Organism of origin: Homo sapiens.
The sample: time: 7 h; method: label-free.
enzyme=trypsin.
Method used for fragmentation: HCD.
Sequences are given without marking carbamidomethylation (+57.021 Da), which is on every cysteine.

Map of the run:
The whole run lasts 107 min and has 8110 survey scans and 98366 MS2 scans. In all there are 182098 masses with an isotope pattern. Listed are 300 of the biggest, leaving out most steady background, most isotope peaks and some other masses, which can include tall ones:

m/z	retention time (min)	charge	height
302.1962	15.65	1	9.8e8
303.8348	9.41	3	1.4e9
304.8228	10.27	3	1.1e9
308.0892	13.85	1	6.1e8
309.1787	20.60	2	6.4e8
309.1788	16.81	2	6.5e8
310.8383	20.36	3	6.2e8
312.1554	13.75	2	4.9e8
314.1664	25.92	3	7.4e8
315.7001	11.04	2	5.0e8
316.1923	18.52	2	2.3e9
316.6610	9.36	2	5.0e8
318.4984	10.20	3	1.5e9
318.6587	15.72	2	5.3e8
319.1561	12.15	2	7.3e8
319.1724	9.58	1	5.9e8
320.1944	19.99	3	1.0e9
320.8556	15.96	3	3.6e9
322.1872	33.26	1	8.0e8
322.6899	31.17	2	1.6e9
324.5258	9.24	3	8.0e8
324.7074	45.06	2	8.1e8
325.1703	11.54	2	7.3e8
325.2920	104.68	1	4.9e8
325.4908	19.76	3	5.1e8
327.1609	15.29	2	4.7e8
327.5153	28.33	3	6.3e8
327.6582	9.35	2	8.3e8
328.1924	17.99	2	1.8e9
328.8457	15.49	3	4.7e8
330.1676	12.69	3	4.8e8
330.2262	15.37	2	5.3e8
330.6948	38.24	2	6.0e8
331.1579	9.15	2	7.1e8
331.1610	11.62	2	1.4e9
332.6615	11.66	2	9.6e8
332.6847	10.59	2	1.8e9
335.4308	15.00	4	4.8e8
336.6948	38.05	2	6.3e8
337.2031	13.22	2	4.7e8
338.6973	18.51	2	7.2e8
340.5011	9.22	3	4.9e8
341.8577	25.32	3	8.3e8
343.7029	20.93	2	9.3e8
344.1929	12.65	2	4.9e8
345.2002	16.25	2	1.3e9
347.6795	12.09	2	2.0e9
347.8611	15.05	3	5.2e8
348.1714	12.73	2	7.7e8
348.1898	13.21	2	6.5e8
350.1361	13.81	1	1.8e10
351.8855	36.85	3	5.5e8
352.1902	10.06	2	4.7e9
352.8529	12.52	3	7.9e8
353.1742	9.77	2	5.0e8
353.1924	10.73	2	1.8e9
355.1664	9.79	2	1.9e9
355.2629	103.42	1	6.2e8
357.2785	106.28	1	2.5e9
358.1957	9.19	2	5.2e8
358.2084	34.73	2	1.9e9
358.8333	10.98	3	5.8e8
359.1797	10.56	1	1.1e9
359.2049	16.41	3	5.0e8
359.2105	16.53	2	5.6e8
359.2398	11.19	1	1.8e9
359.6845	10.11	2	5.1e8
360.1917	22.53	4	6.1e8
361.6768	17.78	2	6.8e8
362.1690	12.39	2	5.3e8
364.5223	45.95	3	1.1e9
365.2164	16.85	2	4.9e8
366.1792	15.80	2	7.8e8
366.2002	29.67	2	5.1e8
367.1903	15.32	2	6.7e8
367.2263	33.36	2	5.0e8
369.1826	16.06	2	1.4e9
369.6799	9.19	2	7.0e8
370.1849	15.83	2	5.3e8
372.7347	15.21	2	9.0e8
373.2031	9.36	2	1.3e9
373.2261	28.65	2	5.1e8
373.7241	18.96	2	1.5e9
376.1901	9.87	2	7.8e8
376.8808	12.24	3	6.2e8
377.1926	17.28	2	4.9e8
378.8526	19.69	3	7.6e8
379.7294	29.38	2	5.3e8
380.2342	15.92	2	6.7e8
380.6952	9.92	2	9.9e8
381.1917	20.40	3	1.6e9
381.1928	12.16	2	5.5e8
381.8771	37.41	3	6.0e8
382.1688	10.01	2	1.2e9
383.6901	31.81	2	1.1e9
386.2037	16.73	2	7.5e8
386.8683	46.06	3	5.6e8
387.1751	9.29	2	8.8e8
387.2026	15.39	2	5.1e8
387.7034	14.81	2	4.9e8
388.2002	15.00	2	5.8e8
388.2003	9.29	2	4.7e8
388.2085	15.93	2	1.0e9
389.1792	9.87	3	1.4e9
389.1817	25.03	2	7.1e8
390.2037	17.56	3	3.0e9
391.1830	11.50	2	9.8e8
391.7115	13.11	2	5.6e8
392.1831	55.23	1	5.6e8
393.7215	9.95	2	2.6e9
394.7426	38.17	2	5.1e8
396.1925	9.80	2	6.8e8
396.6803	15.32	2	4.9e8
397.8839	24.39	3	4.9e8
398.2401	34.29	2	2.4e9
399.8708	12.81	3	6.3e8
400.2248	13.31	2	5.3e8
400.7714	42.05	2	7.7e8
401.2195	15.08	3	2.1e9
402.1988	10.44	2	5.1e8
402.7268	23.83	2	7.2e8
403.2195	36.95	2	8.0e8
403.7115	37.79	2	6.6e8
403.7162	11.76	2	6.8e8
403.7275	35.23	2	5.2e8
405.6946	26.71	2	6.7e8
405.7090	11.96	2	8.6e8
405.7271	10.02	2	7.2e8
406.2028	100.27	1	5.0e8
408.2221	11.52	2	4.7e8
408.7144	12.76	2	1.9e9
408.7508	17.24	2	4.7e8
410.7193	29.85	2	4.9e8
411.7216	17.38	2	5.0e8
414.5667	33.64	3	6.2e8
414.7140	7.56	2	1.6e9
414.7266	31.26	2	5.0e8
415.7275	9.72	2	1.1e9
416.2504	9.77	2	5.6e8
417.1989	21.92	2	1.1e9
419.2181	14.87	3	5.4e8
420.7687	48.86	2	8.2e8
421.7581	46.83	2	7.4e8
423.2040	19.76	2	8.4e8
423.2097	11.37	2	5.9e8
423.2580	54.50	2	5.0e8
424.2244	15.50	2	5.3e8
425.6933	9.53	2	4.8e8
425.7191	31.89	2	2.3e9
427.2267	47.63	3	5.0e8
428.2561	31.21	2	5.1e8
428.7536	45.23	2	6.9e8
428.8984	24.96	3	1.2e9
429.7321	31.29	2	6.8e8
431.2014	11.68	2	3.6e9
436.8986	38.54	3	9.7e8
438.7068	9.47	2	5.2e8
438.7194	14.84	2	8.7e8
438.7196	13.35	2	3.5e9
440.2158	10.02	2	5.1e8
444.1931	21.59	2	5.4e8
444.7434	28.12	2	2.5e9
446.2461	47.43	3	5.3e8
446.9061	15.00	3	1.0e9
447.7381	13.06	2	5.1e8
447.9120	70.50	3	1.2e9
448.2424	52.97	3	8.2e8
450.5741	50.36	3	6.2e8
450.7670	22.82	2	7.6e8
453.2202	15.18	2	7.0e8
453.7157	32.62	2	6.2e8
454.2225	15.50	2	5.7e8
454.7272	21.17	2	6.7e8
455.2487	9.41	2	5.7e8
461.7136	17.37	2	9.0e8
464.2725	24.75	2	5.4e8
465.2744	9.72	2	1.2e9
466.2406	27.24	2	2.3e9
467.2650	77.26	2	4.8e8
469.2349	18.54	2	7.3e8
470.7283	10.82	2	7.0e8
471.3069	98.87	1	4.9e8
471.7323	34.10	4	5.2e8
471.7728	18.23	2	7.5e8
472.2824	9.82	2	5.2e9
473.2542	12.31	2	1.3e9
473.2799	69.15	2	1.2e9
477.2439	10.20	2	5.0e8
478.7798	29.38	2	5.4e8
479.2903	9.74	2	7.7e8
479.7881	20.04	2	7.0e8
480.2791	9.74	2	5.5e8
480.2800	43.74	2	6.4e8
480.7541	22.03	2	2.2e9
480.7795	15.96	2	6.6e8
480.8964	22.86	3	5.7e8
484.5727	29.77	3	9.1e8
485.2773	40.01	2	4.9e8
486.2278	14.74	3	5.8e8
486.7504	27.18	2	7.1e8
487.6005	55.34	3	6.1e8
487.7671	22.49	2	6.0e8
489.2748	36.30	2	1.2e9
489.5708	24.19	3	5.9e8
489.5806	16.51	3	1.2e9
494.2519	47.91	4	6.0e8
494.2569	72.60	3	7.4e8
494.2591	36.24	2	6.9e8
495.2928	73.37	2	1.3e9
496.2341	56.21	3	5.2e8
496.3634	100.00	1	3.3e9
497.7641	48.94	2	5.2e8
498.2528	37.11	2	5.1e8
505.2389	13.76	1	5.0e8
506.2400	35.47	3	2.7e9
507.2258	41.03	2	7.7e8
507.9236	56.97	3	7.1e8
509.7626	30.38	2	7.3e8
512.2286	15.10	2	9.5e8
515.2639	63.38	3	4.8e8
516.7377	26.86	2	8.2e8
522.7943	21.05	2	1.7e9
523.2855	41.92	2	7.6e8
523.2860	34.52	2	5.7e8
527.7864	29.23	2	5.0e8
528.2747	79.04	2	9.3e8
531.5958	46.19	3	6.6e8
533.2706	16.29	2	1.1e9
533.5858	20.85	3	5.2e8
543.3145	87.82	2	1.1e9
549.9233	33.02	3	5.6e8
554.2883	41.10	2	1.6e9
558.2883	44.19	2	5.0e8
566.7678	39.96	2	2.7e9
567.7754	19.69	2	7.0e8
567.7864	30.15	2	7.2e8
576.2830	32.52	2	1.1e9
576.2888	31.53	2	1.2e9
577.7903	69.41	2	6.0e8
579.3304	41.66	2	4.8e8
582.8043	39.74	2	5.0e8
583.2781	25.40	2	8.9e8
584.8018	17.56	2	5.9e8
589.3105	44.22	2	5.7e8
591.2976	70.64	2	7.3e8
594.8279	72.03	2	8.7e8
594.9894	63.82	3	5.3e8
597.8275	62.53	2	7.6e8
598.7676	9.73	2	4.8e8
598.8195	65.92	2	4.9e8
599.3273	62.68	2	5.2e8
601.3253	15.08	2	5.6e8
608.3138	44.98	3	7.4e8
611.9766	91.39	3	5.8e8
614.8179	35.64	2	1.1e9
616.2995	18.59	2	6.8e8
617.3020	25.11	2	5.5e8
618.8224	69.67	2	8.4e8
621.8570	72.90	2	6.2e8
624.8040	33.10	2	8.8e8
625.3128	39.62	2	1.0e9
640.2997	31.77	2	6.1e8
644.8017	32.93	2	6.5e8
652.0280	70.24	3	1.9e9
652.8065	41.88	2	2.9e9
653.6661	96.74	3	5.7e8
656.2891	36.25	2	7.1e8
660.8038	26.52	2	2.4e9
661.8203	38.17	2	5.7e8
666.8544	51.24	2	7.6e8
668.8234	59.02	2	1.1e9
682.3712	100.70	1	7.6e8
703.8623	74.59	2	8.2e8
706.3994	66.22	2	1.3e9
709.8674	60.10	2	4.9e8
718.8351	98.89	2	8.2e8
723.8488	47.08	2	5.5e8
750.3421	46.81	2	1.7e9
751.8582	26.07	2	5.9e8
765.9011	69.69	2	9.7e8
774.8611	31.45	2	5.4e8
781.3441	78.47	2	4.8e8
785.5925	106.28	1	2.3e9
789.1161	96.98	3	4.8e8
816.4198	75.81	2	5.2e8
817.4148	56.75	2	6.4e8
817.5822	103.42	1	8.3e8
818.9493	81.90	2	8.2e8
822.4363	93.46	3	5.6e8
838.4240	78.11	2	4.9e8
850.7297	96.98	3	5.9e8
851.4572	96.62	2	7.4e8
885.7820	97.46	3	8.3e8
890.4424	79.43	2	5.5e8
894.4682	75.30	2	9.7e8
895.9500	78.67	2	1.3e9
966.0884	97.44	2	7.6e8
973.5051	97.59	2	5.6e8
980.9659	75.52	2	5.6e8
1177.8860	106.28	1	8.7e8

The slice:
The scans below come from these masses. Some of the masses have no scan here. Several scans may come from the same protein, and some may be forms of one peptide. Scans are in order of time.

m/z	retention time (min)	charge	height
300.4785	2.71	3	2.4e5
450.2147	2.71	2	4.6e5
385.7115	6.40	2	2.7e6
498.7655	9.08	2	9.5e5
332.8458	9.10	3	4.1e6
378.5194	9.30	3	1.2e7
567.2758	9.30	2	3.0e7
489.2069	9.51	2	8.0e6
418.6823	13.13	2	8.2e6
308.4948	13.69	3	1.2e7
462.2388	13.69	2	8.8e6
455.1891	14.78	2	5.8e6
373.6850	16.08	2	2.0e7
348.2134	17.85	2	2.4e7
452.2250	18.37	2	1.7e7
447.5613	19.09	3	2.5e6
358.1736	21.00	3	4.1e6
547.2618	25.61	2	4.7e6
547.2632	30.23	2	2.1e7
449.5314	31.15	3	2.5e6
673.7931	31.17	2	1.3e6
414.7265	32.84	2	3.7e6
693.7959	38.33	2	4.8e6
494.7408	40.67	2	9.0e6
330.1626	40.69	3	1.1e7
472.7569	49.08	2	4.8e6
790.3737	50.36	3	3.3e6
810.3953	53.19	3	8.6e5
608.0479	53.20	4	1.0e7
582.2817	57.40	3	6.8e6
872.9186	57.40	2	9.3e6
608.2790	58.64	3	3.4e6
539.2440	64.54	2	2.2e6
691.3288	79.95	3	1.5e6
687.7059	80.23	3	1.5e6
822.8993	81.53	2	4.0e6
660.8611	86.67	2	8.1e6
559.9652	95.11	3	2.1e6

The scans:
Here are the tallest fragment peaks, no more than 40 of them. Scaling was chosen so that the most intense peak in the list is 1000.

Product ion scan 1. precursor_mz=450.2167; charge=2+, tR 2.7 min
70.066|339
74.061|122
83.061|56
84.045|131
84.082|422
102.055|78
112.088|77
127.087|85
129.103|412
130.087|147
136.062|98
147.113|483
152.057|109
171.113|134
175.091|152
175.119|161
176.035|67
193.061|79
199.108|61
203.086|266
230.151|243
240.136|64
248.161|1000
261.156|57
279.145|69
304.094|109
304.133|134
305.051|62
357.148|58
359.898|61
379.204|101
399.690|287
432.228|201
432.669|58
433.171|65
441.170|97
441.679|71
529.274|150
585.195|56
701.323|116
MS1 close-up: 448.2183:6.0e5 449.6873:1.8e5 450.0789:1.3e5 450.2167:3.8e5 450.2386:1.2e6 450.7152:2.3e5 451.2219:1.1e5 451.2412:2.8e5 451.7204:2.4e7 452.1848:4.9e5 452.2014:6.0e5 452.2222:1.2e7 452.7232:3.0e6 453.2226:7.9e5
Possible peptides:
1. TPSDTHNK (very likely)
Interpreted peaks: y1 147.113 | y2 261.156 | y6 701.323 | y7^2 399.690 | b2 199.108 | y1-18 129.103 | y1-17 130.087 | a1 74.061 | a2 171.113 | imm P 70.066 | imm K-17 84.082

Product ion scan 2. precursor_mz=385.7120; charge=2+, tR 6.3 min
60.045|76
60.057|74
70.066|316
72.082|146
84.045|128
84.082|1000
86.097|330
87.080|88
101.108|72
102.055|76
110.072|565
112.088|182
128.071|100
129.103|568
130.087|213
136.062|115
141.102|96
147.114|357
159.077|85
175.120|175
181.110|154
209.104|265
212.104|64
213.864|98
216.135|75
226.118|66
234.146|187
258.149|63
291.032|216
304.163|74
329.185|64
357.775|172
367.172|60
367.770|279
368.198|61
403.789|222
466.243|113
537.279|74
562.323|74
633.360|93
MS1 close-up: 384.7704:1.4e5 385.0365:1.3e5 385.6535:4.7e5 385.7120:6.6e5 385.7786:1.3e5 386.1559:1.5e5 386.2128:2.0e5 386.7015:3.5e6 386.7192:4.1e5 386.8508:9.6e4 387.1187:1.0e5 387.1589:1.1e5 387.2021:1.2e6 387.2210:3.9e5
Possible peptides:
1. HASAVASK (near certain)
Interpreted peaks: y1 147.114 | y2 234.146 | y6 562.323 | y7 633.360 | b2 209.104 | b4 367.172 | b5 466.243 | b6 537.279 | y1-18 129.103 | y1-17 130.087 | y2-18 216.135 | a2 181.110 | int ASAV 329.185 | imm S 60.045 | imm V 72.082 | imm K-17 84.082 | imm K 101.108 | imm H 110.072

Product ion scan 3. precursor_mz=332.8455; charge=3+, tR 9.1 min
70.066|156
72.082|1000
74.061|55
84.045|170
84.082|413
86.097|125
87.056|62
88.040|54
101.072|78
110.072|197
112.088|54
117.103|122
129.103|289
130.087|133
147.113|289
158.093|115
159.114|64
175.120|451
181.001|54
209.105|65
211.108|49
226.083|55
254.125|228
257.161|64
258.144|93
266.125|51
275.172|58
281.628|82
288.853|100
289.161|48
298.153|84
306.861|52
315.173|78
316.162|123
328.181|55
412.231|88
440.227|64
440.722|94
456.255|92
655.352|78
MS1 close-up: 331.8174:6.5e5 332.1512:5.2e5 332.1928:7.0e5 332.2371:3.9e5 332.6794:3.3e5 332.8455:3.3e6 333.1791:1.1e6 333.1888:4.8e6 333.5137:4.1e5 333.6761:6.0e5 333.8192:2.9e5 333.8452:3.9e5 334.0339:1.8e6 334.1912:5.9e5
Possible peptides:
1. VQNGSVHQK (near certain)
Interpreted peaks: y1 147.113 | y1^2 74.061 | y2 275.172 | y3 412.231 | y6 655.352 | y6^2 328.181 | y1-18 129.103 | y1-17 130.087 | y2-18 257.161 | y2-17 258.144 | y8-18^2 440.227 | y8-17^2 440.722 | b2-17 211.108 | int HQ 266.125 | imm V 72.082 | imm Q-17 84.045 | imm K-17 84.082 | imm N 87.056 | imm Q 101.072 | imm H 110.072

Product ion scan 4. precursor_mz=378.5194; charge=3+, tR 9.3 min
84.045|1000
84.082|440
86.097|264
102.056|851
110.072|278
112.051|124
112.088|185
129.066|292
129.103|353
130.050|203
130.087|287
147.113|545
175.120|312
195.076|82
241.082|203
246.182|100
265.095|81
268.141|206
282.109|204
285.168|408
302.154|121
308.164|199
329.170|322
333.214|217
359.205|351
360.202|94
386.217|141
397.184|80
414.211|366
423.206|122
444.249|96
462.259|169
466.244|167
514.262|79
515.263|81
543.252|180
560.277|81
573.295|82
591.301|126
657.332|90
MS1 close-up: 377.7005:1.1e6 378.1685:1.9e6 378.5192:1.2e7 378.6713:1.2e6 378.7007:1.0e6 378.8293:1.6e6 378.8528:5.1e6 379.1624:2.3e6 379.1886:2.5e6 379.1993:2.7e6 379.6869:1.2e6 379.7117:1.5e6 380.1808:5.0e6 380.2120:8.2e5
Possible peptides:
1. RQEEEESVK (near certain)
Interpreted peaks: y1 147.113 | y2 246.182 | y3 333.214 | y4 462.259 | y5 591.301 | b2 285.168 | b3 414.211 | b4 543.252 | y1-18 129.103 | y1-17 130.087 | y4-18 444.249 | y5-18 573.295 | b2-17 268.141 | b3-17 397.184 | a3 386.217 | imm E-18 84.045 | imm K-17 84.082 | imm E 102.056 | imm R-17 112.088

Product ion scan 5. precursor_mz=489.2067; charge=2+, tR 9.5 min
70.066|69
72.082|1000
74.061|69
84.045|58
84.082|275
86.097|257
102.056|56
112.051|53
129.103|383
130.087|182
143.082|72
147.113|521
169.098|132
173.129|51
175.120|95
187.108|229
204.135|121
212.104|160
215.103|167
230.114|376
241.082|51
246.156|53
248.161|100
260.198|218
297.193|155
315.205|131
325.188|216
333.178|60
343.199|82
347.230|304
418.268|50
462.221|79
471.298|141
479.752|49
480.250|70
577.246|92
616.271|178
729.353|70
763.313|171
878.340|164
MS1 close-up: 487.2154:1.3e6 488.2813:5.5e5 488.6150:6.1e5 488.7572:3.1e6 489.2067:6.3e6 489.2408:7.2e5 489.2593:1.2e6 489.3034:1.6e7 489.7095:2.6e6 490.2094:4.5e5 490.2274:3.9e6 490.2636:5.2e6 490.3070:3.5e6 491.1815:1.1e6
Possible peptides:
1. VDGEDEEGK (near certain)
Interpreted peaks: y1 147.113 | y2 204.135 | y3 333.178 | y4 462.221 | y5 577.246 | y7 763.313 | y8 878.340 | b2 215.103 | y1-18 129.103 | y1-17 130.087 | a2 187.108 | imm V 72.082 | imm E-18 84.045 | imm K-17 84.082 | imm E 102.056

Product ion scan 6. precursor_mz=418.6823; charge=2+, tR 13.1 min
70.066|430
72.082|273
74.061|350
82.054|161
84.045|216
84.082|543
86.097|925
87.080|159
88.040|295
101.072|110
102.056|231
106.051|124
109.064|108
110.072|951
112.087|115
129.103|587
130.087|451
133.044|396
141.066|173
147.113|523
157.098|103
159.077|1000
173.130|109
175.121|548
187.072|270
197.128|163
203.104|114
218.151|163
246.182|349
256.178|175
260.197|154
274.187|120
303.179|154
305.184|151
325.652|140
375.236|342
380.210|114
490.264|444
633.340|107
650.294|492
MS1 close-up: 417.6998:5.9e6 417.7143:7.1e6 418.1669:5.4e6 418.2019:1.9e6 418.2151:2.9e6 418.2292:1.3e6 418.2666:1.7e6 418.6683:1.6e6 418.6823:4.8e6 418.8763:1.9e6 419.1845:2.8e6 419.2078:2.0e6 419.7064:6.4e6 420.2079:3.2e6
Possible peptides:
1. DACDTVR (near certain)
Interpreted peaks: y1 175.121 | y2 274.187 | y3 375.236 | y4 490.264 | y5 650.294 | y5^2 325.652 | b2 187.072 | y2-18 256.178 | a1 88.040 | a2 159.077 | imm V 72.082 | imm T 74.061 | imm R-17 112.087 | imm C(cam) 133.044

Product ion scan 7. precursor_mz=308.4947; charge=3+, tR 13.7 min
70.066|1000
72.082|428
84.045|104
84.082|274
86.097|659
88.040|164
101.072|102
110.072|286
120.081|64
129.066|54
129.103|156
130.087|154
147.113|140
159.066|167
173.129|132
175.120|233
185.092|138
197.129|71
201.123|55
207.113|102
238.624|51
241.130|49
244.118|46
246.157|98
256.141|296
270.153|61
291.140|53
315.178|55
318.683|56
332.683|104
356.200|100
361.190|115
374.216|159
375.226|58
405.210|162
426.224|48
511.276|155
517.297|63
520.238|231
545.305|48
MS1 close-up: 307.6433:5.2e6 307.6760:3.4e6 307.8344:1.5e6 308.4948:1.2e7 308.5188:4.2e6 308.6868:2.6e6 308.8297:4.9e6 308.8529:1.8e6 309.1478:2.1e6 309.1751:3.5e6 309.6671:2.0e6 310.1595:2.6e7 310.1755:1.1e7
Possible peptides:
1. DPSIHQAR (near certain)
Interpreted peaks: y1 175.120 | y2 246.157 | y3 374.216 | y4 511.276 | y4^2 256.141 | y6^2 356.200 | y7^3 270.153 | a1 88.040 | a2 185.092 | int SI-28 173.129 | int SI 201.123 | imm P 70.066 | imm Q-17 84.045 | imm L/I 86.097 | imm Q 101.072 | imm H 110.072

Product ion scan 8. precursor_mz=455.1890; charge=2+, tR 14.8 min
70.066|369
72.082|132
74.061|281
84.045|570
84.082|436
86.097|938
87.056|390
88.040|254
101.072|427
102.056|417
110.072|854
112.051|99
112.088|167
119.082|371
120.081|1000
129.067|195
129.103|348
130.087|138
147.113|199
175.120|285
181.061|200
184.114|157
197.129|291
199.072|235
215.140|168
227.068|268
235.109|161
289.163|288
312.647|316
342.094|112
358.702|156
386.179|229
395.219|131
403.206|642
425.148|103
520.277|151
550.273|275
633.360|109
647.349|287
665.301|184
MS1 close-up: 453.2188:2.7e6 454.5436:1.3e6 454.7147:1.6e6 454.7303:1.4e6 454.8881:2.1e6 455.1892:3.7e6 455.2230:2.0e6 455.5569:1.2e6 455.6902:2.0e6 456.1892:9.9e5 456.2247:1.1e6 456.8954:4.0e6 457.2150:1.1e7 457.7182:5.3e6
Possible peptides:
1. EDDFNNR (near certain)
Interpreted peaks: y1 175.120 | y2 289.163 | y3 403.206 | y4 550.273 | y5 665.301 | y3-17 386.179 | b2-18 227.068 | b3-18 342.094 | a1 102.056 | imm E-18 84.045 | imm N 87.056 | imm D 88.040 | imm R-17 112.088 | imm F 120.081

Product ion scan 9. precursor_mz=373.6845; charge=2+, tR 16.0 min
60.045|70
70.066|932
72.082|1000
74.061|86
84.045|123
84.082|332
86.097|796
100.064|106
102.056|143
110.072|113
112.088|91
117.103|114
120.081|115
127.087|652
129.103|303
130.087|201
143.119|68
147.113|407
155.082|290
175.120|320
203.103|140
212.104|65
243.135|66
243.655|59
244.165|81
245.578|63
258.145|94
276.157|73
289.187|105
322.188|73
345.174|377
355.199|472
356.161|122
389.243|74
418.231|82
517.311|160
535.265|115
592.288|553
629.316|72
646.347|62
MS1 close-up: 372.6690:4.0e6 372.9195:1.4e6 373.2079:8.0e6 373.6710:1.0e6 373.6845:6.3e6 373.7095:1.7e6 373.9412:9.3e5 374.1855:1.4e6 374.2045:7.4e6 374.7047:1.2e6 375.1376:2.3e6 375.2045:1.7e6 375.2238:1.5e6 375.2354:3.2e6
Possible peptides:
1. GPGCSLR (very likely)
Interpreted peaks: y1 175.120 | y4 535.265 | y5 592.288 | y6^2 345.174 | b2 155.082 | b3 212.104 | a2 127.087 | imm S 60.045 | imm P 70.066 | imm L/I 86.097 | imm R-17 112.088

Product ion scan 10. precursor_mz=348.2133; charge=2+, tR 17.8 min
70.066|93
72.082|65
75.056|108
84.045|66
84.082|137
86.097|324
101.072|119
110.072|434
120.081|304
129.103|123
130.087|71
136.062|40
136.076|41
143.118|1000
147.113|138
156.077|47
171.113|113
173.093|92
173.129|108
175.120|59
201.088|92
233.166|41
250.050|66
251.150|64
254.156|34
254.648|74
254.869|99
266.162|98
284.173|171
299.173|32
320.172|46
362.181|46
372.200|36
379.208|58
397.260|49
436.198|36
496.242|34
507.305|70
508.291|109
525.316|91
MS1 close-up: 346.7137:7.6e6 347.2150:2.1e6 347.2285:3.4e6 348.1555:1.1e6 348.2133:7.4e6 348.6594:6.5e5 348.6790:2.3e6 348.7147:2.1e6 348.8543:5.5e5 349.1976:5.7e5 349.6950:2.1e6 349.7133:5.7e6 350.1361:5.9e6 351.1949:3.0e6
Possible peptides:
1. GLAGHLK (toss-up)
2. GLAGLHK (long shot)
Interpreted peaks, assuming the first: y1 147.113 | y3 397.260 | y5 525.316 | b2 171.113 | b4 299.173 | y1-18 129.103 | y1-17 130.087 | y5-17 508.291 | y5-17^2 254.648 | a2 143.118 | int HL 251.150 | int LAGH 379.208 | imm K-17 84.082 | imm L/I 86.097 | imm H 110.072

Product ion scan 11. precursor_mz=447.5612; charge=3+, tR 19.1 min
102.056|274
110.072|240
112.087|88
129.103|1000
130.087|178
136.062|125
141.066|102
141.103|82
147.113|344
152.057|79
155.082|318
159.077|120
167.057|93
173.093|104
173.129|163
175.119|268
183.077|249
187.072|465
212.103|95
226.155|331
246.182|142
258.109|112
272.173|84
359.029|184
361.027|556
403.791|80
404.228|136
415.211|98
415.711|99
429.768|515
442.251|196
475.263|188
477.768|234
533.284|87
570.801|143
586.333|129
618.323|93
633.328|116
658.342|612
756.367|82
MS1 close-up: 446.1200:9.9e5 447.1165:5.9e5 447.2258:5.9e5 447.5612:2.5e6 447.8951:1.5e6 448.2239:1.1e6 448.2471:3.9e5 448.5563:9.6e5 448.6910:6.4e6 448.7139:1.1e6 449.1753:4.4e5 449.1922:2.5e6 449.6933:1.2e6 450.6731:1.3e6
Possible peptides:
1. EAGEAPKPGEEVK (near certain)
Interpreted peaks: y1 147.113 | y2 246.182 | y6 658.342 | y8^2 442.251 | y9^2 477.768 | y11^2 570.801 | b3 258.109 | y1-18 129.103 | y1-17 130.087 | y10-18^2 533.284 | b2-18 183.077 | a1 102.056 | a2 173.093

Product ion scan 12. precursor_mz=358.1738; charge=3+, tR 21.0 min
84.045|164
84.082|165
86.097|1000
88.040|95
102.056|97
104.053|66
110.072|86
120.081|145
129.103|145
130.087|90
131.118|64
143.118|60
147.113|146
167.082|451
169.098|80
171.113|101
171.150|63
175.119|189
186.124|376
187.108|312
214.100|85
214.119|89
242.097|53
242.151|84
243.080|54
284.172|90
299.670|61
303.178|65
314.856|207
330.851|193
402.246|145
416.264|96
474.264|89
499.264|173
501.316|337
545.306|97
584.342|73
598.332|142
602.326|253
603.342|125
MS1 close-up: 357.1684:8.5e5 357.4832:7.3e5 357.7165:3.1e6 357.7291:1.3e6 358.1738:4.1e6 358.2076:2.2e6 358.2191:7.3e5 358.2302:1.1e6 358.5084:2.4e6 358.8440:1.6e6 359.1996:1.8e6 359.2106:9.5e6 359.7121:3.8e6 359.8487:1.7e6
Possible peptides:
1. EMDVVSQHK (near certain)
Interpreted peaks: y1 147.113 | y2 284.172 | y4 499.264 | y5 598.332 | y5^2 299.670 | y1-18 129.103 | y1-17 130.087 | b2-18 243.080 | a1 102.056 | imm E-18 84.045 | imm K-17 84.082 | imm D 88.040 | imm M 104.053 | imm H 110.072

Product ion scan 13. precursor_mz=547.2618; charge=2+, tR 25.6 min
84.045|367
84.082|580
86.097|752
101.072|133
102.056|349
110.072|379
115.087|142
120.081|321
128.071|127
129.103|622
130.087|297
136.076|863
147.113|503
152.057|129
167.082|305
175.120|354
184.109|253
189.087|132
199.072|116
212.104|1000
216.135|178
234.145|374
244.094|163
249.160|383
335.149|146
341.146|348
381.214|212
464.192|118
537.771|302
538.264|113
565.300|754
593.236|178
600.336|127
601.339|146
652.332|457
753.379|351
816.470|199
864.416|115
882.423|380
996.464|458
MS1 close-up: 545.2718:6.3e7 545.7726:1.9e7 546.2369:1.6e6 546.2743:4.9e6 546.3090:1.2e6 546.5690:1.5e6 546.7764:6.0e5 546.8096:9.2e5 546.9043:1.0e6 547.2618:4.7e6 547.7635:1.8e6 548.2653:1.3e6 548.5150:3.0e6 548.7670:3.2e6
Possible peptides:
1. PNETSPSFSK (near certain)
Interpreted peaks: y1 147.113 | y2 234.145 | y3 381.214 | y5 565.300 | y6 652.332 | y7 753.379 | y8 882.423 | y9 996.464 | b2 212.104 | b3 341.146 | y1-18 129.103 | y1-17 130.087 | y2-18 216.135 | y8-18 864.416 | a2 184.109 | int TS 189.087 | int NE 244.094 | imm E-18 84.045 | imm K-17 84.082 | imm E 102.056 | imm F 120.081

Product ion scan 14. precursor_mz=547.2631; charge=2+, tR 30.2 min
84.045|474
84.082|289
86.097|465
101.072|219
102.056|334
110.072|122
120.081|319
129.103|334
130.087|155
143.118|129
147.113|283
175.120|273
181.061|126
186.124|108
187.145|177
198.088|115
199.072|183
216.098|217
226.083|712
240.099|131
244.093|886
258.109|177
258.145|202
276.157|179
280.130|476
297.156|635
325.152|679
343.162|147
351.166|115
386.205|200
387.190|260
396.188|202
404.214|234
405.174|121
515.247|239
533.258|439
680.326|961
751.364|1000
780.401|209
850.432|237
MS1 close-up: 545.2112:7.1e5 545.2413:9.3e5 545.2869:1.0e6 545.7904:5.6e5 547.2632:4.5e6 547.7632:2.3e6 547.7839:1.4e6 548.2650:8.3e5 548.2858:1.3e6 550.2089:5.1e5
Possible peptides:
1. ENVAFEQEK (near certain)
Interpreted peaks: y1 147.113 | y2 276.157 | y3 404.214 | y4 533.258 | y5 680.326 | y6 751.364 | y7 850.432 | b2 244.093 | b3 343.162 | y1-18 129.103 | y1-17 130.087 | y2-18 258.145 | y3-18 386.205 | y3-17 387.190 | y4-18 515.247 | b2-18 226.083 | b3-18 325.152 | b4-18 396.188 | a1 102.056 | a2 216.098 | int EQ-18 240.099 | int EQ 258.109 | int FEQ 405.174 | imm E-18 84.045 | imm K-17 84.082 | imm Q 101.072 | imm F 120.081

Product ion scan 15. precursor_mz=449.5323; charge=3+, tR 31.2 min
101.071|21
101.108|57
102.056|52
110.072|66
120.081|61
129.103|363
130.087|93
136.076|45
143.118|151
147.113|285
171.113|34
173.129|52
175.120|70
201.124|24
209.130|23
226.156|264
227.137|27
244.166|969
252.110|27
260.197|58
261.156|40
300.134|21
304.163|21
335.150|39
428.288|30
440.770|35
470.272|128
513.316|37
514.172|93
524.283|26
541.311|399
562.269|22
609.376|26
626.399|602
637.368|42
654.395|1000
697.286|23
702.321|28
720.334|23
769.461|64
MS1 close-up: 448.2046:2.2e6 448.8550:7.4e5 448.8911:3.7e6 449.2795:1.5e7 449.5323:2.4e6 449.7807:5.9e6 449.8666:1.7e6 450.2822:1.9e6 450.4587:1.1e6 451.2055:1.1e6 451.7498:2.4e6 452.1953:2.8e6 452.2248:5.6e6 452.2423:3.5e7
Possible peptides:
1. HNM[+15.9949]DIGTWDNK (very likely)
Interpreted peaks: y1 147.113 | y2 261.156 | y4 562.269 | y6 720.334 | b2 252.110 | b4 514.172 | y1-18 129.103 | y1-17 130.087 | y6-18 702.321 | b3-64 335.150 | imm K 101.108 | imm H 110.072

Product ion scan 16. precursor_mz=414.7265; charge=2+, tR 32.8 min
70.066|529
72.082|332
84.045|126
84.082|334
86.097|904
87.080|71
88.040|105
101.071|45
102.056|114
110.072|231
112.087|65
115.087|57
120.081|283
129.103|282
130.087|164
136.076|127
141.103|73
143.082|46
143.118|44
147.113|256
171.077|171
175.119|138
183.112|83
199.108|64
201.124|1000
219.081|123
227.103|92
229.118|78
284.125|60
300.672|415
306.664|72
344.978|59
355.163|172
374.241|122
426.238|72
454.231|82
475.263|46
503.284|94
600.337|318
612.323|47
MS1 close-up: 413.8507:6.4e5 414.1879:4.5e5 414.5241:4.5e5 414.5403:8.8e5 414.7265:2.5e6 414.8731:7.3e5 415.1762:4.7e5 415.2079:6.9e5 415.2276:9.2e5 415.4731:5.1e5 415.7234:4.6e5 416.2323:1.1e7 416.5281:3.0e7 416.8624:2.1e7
Possible peptides:
1. DLPEGAVK (very likely)
Interpreted peaks: y1 147.113 | y4 374.241 | y5 503.284 | y6 600.337 | y6^2 300.672 | b2 229.118 | y1-18 129.103 | y1-17 130.087 | a1 88.040 | a2 201.124 | int PE-28 199.108 | int PE 227.103 | int PEG 284.125 | int PEGA 355.163 | int PEGAV 454.231 | imm P 70.066 | imm V 72.082 | imm E-18 84.045 | imm K-17 84.082 | imm L/I 86.097 | imm E 102.056

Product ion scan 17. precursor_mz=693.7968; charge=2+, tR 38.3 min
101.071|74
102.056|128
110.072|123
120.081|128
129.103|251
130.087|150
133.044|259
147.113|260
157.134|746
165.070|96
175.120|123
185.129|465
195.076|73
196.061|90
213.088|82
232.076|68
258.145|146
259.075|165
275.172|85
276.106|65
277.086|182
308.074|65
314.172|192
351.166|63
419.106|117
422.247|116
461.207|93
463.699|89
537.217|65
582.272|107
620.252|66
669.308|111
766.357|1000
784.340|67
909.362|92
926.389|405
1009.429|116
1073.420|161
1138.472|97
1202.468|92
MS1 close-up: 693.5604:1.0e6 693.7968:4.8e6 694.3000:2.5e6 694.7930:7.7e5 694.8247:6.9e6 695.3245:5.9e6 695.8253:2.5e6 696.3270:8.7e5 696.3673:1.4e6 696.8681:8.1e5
Possible peptides:
1. ALEM[+15.9949]CPSCFQK (near certain)
Interpreted peaks: y1 147.113 | y2 275.172 | y4 582.272 | y5 669.308 | y6 766.357 | y7 926.389 | y7^2 463.699 | y8 1073.420 | y8^2 537.217 | y9 1202.468 | b2 185.129 | b3 314.172 | b4 461.207 | y1-18 129.103 | y1-17 130.087 | y2-17 258.145 | y7-17 909.362 | y8-64 1009.429 | y9-64 1138.472 | a2 157.134 | int EM[+15.9949]-18 259.075 | int EM[+15.9949] 277.086 | int M[+15.9949]C 308.074 | int PSCFQ 620.252 | imm Q 101.071 | imm E 102.056 | imm F 120.081 | imm C(cam) 133.044

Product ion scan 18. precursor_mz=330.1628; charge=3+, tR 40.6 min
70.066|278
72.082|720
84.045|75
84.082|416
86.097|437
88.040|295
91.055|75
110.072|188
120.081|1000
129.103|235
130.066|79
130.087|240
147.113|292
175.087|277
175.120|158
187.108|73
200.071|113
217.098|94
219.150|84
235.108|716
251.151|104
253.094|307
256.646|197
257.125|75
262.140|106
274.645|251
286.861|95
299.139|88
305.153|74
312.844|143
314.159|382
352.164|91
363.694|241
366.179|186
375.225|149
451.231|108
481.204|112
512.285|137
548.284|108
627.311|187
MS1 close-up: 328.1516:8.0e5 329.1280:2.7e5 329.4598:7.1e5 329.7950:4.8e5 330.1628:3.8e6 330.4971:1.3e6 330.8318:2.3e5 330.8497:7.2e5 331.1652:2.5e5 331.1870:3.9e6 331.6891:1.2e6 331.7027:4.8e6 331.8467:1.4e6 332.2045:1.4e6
Possible peptides:
1. DFVDHLDK (near certain)
Interpreted peaks: y1 147.113 | y2 262.140 | y3 375.225 | y4 512.285 | y4^2 256.646 | y5 627.311 | y5^2 314.159 | y6^2 363.694 | y1-18 129.103 | y1-17 130.087 | y5-18^2 305.153 | a1 88.040 | a2 235.108 | int HL 251.151 | int DH 253.094 | int VDH 352.164 | int DHL 366.179 | int DHLD 481.204 | imm V 72.082 | imm K-17 84.082 | imm L/I 86.097 | imm H 110.072 | imm F 120.081

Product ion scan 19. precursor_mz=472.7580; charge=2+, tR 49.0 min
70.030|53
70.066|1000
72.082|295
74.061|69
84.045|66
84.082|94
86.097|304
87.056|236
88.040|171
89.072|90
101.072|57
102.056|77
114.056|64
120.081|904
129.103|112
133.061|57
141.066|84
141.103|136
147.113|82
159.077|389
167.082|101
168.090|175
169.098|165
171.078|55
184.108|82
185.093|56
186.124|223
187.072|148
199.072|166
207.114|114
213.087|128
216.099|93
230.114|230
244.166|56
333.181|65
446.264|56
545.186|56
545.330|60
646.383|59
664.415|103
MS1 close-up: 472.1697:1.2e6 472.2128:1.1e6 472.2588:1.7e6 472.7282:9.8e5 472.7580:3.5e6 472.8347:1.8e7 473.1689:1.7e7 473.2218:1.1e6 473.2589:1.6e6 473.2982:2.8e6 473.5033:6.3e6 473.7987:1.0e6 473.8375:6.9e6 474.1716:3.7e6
Possible peptides:
1. [+42.0106]-AASQVLGEK (near certain)
Interpreted peaks: y1 147.113 | y3 333.181 | y4 446.264 | y5 545.330 | b1 114.056 | b2 185.093 | y1-18 129.103 | b2-18 167.082 | imm V 72.082 | imm E-18 84.045 | imm K-17 84.082 | imm L/I 86.097 | imm Q 101.072 | imm E 102.056

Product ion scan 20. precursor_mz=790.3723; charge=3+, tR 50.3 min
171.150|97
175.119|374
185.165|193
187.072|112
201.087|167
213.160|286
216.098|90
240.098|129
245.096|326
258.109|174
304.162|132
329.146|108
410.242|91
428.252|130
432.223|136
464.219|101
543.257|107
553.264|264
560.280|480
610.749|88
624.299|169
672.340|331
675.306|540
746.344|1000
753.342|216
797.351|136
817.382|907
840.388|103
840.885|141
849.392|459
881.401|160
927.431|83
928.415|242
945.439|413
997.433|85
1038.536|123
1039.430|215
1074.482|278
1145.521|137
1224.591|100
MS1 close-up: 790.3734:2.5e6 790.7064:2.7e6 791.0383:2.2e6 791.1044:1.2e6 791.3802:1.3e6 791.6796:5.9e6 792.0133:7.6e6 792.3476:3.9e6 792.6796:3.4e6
Possible peptides:
1. VLSQPM[+15.9949]PPTAGEAEQAADQQER (near certain)
Interpreted peaks: y1 175.119 | y2 304.162 | y3 432.223 | y4 560.280 | y5 675.306 | y6 746.344 | y7 817.382 | y8 945.439 | y9 1074.482 | y10 1145.521 | y16^2 849.392 | b2 213.160 | b4 428.252 | b6 672.340 | b10 1038.536 | b12 1224.591 | y4-17 543.257 | y8-18 927.431 | y8-17 928.415 | y8-18^2 464.219 | y16-18^2 840.388 | y16-17^2 840.885 | b4-18 410.242 | a2 185.165 | int GE 187.072 | int EA 201.087 | int SQ 216.098 | int EQ-18 240.098 | int PM[+15.9949] 245.096 | int EQ 258.109 | int AEQ 329.146 | int PPTAGE 553.264

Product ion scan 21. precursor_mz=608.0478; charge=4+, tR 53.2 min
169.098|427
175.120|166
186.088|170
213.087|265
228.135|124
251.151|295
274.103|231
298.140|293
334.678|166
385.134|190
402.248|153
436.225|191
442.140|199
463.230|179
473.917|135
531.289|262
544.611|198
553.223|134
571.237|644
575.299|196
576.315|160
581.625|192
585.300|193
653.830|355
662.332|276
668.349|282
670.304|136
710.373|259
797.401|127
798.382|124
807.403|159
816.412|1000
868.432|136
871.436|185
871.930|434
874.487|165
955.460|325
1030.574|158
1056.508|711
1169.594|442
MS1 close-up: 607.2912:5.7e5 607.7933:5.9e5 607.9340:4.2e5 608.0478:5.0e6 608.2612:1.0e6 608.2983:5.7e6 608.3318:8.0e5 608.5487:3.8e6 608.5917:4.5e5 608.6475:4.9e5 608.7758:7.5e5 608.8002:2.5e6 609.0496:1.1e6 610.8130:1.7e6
Possible peptides:
1. PAETGDVQPDIHLTSAEHENLR (near certain)
Interpreted peaks: y1 175.120 | y3 402.248 | y4 531.289 | y5 668.349 | y5^2 334.678 | y7 868.432 | y8 955.460 | y9 1056.508 | y10 1169.594 | y10^2 585.300 | y11^2 653.830 | y11^3 436.225 | y12^2 710.373 | y12^3 473.917 | y14^2 816.412 | y14^3 544.611 | b2 169.098 | b3 298.140 | b6 571.237 | b7 670.304 | y14-18^2 807.403 | y15-18^2 871.436 | y15-17^2 871.930 | b6-18 553.223 | int PD 213.087 | int VQ 228.135 | int IH 251.151 | int TGD 274.103 | int PDIH 463.230 | int PDIHL 576.315

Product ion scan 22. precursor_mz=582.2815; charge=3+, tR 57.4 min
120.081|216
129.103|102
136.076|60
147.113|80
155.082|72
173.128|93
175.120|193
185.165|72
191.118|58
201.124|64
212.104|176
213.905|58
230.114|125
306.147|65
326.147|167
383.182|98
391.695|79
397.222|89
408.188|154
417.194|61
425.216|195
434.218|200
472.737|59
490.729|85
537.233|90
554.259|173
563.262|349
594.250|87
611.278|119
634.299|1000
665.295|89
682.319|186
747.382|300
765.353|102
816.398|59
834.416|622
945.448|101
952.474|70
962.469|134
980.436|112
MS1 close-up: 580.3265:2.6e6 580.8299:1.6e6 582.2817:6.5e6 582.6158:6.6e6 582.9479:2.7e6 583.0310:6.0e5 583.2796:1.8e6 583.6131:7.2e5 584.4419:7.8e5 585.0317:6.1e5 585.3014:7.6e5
Possible peptides:
1. PGGNVEGATQSLAEQMR (near certain)
Interpreted peaks: y1 175.120 | y3 434.218 | y4 563.262 | y5 634.299 | y6 747.382 | y7 834.416 | y8 962.469 | b2 155.082 | b3 212.104 | b4 326.147 | b5 425.216 | b6 554.259 | b7 611.278 | b8 682.319 | y3-17 417.194 | y7-18 816.398 | y8-17 945.448 | y8-18^2 472.737 | b5-17 408.188 | b6-17 537.233 | b7-17 594.250 | b8-17 665.295 | b9-18 765.353 | b11-18 980.436 | a5 397.222 | int SL-28 173.128 | int SL 201.124 | int TQ 230.114

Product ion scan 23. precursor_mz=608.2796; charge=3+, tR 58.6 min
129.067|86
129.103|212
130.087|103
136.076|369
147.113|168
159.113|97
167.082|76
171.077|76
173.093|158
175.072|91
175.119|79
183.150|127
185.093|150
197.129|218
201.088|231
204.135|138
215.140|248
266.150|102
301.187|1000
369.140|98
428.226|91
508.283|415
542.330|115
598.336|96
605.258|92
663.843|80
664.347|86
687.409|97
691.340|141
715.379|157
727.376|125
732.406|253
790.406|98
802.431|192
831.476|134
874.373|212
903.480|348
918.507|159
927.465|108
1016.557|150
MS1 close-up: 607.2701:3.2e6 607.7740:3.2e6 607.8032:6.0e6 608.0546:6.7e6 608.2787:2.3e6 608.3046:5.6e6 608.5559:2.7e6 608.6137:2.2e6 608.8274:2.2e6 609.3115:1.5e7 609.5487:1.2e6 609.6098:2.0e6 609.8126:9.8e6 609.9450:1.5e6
Possible peptides:
1. ESPGSSEFFQEAVSHGK (very likely)
Interpreted peaks: y1 147.113 | y2 204.135 | y4 428.226 | y6 598.336 | y7 727.376 | y1-18 129.103 | y1-17 130.087

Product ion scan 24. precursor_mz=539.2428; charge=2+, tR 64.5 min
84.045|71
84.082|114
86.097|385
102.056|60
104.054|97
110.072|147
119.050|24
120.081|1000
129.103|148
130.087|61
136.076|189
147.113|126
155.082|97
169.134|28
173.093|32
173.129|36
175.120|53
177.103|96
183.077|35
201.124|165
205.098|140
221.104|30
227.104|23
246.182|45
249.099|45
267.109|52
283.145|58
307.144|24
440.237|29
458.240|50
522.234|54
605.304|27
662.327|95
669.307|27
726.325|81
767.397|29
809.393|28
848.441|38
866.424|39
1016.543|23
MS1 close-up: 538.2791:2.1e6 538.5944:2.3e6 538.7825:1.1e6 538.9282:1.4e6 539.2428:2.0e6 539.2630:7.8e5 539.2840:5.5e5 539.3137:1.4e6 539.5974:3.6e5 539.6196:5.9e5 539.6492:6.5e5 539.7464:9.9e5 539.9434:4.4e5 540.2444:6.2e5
Possible peptides:
1. FGFGFGNGM[+15.9949]K (near certain)
Interpreted peaks: y1 147.113 | y5 522.234 | y6 669.307 | y7 726.325 | b2 205.098 | y1-18 129.103 | y1-17 130.087 | y5-64 458.240 | y6-64 605.304 | y7-64 662.327 | y8-64 809.393 | y9-64 866.424 | a2 177.103 | imm K-17 84.082 | imm M 104.054 | imm F 120.081

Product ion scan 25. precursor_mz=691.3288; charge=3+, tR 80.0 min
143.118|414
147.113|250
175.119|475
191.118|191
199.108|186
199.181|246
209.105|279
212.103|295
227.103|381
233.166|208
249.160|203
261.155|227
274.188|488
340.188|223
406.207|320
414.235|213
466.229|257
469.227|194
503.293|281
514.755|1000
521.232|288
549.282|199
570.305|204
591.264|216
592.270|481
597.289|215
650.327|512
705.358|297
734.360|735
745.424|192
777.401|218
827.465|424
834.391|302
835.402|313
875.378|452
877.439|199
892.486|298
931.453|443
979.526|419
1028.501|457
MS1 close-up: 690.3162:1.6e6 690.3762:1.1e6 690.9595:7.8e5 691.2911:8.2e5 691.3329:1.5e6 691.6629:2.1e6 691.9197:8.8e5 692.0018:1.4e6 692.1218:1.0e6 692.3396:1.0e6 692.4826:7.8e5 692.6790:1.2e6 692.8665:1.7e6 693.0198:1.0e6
Possible peptides:
1. GLFSHMQQ[+0.9840]HDILDTLCR (long shot)
2. GLFSHMQ[+0.9840]QHDILDTLCR (long shot)
Interpreted peaks, assuming the first: y1 175.119 | y4 549.282 | y6 777.401 | y13^2 834.391 | a2 143.118

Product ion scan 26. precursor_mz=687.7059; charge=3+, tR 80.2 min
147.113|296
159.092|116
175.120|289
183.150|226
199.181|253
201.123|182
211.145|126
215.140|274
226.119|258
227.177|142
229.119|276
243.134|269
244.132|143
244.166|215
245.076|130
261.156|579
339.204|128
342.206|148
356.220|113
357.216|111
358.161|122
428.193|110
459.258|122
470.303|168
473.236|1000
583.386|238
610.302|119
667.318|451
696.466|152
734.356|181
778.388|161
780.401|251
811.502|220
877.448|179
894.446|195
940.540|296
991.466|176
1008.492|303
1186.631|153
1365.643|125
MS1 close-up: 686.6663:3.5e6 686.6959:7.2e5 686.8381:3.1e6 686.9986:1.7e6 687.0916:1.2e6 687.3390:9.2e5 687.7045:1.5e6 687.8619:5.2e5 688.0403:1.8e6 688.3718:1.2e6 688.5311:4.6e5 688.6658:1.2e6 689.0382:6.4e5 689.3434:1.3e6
Possible peptides:
1. KVEIIIDELNNLGHPDNK (near certain)
Interpreted peaks: y1 147.113 | y2 261.156 | y4 473.236 | y5 610.302 | y6 667.318 | y7 780.401 | y8 894.446 | y9 1008.492 | y12 1365.643 | b3 357.216 | b4 470.303 | b5 583.386 | b6 696.466 | b7 811.502 | b8 940.540 | y2-17 244.132 | y9-17 991.466 | b2-17 211.145 | b3-18 339.204 | int II-28 199.181 | int VE-28 201.123 | int EI-28 215.140 | int II 227.177 | int VE 229.119 | int EI 243.134 | int DE 245.076 | int VEI 342.206 | int EII 356.220 | int IDE 358.161

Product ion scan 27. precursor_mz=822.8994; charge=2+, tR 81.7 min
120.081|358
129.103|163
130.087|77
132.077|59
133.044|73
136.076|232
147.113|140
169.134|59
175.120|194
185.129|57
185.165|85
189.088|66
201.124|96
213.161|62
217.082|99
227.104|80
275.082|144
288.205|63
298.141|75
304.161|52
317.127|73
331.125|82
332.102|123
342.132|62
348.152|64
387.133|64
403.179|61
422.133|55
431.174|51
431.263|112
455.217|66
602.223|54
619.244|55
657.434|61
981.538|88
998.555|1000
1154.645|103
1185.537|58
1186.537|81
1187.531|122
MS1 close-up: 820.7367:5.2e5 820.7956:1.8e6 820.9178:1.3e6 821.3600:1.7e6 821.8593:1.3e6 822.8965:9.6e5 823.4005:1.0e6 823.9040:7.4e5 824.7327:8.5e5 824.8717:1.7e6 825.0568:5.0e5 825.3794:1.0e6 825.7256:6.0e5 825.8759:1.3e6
Possible peptides:
1. SENCGVPEDLLNGLK (near certain)
Interpreted peaks: y1 147.113 | y4 431.263 | y6 657.434 | y9 998.555 | y11 1154.645 | b2 217.082 | b3 331.125 | y1-18 129.103 | y1-17 130.087 | a2 189.088 | int CGV 317.127 | int NCG 332.102 | int PED 342.132 | int NCGV 431.174 | int PEDL 455.217 | imm C(cam) 133.044

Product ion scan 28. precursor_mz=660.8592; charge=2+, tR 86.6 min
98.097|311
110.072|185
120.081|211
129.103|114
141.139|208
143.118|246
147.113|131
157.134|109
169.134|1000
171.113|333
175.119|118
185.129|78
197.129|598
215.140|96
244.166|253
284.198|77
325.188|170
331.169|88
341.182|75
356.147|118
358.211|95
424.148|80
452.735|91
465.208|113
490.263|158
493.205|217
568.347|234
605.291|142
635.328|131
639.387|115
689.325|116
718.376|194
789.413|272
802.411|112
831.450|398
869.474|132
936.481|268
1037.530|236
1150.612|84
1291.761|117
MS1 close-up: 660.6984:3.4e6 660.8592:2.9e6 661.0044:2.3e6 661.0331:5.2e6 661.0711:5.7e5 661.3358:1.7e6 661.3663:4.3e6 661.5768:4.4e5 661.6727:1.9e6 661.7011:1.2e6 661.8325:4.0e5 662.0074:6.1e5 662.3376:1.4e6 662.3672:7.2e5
Possible peptides:
1. AVLTFALDSVER (near certain)
Interpreted peaks: y1 175.119 | y4 490.263 | y5 605.291 | y6 718.376 | y7 789.413 | y8 936.481 | y9 1037.530 | y10 1150.612 | b2 171.113 | b3 284.198 | a2 143.118 | imm F 120.081

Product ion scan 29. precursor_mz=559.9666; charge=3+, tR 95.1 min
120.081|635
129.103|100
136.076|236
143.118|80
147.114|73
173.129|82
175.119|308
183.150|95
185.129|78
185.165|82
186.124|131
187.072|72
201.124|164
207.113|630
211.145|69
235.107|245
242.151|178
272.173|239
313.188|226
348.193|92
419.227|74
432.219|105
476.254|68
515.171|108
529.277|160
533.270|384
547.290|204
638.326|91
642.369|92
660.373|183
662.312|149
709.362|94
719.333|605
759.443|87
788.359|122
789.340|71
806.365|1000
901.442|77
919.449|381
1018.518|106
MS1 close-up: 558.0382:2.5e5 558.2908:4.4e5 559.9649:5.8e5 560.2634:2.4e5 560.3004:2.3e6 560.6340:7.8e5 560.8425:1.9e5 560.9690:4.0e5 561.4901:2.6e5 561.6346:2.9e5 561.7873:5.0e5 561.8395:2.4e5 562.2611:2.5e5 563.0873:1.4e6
Possible peptides:
1. SFLQALVLSGETQER (near certain)
Interpreted peaks: y1 175.119 | y3 432.219 | y4 533.270 | y5 662.312 | y6 719.333 | y7 806.365 | y8 919.449 | y9 1018.518 | b2 235.107 | b3 348.193 | b4 476.254 | b5 547.290 | b6 660.373 | b7 759.443 | y7-18 788.359 | y7-17 789.340 | y8-18 901.442 | b5-18 529.277 | a2 207.113 | int LS-28 173.129 | int AL 185.129 | int GE 187.072 | int LS 201.124 | int LQ 242.151 | int LQA 313.188 | imm F 120.081

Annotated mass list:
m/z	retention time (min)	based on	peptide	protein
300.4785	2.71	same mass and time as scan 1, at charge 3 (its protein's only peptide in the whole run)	TPSDTHNK	LIN37 (rests on one peptide)
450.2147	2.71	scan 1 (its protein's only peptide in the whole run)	TPSDTHNK	LIN37 (rests on one peptide)
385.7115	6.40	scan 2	HASAVASK	NUFIP2
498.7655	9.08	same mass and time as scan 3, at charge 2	VQNGSVHQK	YTHDF2
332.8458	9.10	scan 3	VQNGSVHQK	YTHDF2
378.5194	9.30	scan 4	RQEEEESVK	YTHDF2
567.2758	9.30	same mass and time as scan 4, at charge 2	RQEEEESVK	YTHDF2
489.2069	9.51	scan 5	VDGEDEEGK	AKAP8L
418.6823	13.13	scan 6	DACDTVR	HSPBP1
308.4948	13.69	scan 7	DPSIHQAR	TTC1
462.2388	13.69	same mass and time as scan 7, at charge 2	DPSIHQAR	TTC1
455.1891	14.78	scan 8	EDDFNNR	CLPB
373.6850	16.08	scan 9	GPGCSLR	EXOSC5
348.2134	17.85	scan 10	GLAGHLK (only a guess)	GCN1, if the peptide is right
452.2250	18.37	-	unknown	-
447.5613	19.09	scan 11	EAGEAPKPGEEVK	PSD4
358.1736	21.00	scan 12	EMDVVSQHK	GCN1
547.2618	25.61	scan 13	PNETSPSFSK	ATXN2
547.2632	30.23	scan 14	ENVAFEQEK	LACTB
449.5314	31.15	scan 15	HNM[+15.9949]DIGTWDNK	YTHDF2 (or a close relative)
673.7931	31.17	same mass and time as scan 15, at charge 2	HNM[+15.9949]DIGTWDNK	YTHDF2 (or a close relative)
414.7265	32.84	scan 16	DLPEGAVK	GCN1
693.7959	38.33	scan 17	ALEM[+15.9949]CPSCFQK	TTC1
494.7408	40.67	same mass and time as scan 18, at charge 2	DFVDHLDK	ARRB2
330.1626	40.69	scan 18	DFVDHLDK	ARRB2
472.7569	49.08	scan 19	[+42.0106]-AASQVLGEK	UBIAD1
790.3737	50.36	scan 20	VLSQPM[+15.9949]PPTAGEAEQAADQQER	HSPBP1
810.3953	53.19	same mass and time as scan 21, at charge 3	PAETGDVQPDIHLTSAEHENLR	PSD4
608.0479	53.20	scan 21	PAETGDVQPDIHLTSAEHENLR	PSD4
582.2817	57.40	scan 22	PGGNVEGATQSLAEQMR	SQSTM1
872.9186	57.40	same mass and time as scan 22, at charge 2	PGGNVEGATQSLAEQMR	SQSTM1
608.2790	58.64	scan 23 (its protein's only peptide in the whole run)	ESPGSSEFFQEAVSHGK	MIER1 (rests on one peptide)
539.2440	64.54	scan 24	FGFGFGNGM[+15.9949]K	AKAP8L
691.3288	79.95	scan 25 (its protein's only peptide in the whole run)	GLFSHMQQ[+0.9840]HDILDTLCR (only a guess)	USP34, if the peptide is right (rests on one peptide)
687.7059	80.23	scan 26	KVEIIIDELNNLGHPDNK	MALT1
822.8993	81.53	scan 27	SENCGVPEDLLNGLK	TTC1
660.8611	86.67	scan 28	AVLTFALDSVER	EXOSC5
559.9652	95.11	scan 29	SFLQALVLSGETQER	PSD4

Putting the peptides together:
- Scans 3, 4 and 15: 3 peptides of YTH domain-containing family protein 2 (YTHDF2, Q9Y5A9). These scans cover residues 18-26, 271-281 and 563-571 of its 579 residues. 1 of the peptides could also come from a close relative.
- Scans 5 and 24: 2 peptides of A-kinase anchor protein 8-like (AKAP8L, Q9ULX6). These scans cover residues 248-257 and 328-336 of its 646 residues.
- Scans 6 and 20: 2 peptides of Hsp70-binding protein 1 (HSPBP1, Q9NZL4). These scans cover residues 99-120 and 199-205 of its 359 residues.
- Scans 7, 17 and 27: 3 peptides of Tetratricopeptide repeat protein 1 (TTC1, Q99614). These scans cover residues 5-19, 142-152 and 219-226 of its 292 residues.
- Scans 9 and 28: 2 peptides of Exosome complex component RRP46 (EXOSC5, Q9NQT4). These scans cover residues 23-29 and 179-190 of its 235 residues.
- Scans 11, 21 and 29: 3 peptides of PH and SEC7 domain-containing protein 4 (PSD4, Q8NDX1). These scans cover residues 507-519, 526-547 and 641-655 of its 1056 residues.
- Scans 12 and 16: 2 peptides of Stalled ribosome sensor GCN1 (GCN1, Q92616). These scans cover residues 41-48 and 212-220 of its 2671 residues. Scan 10 may belong here too.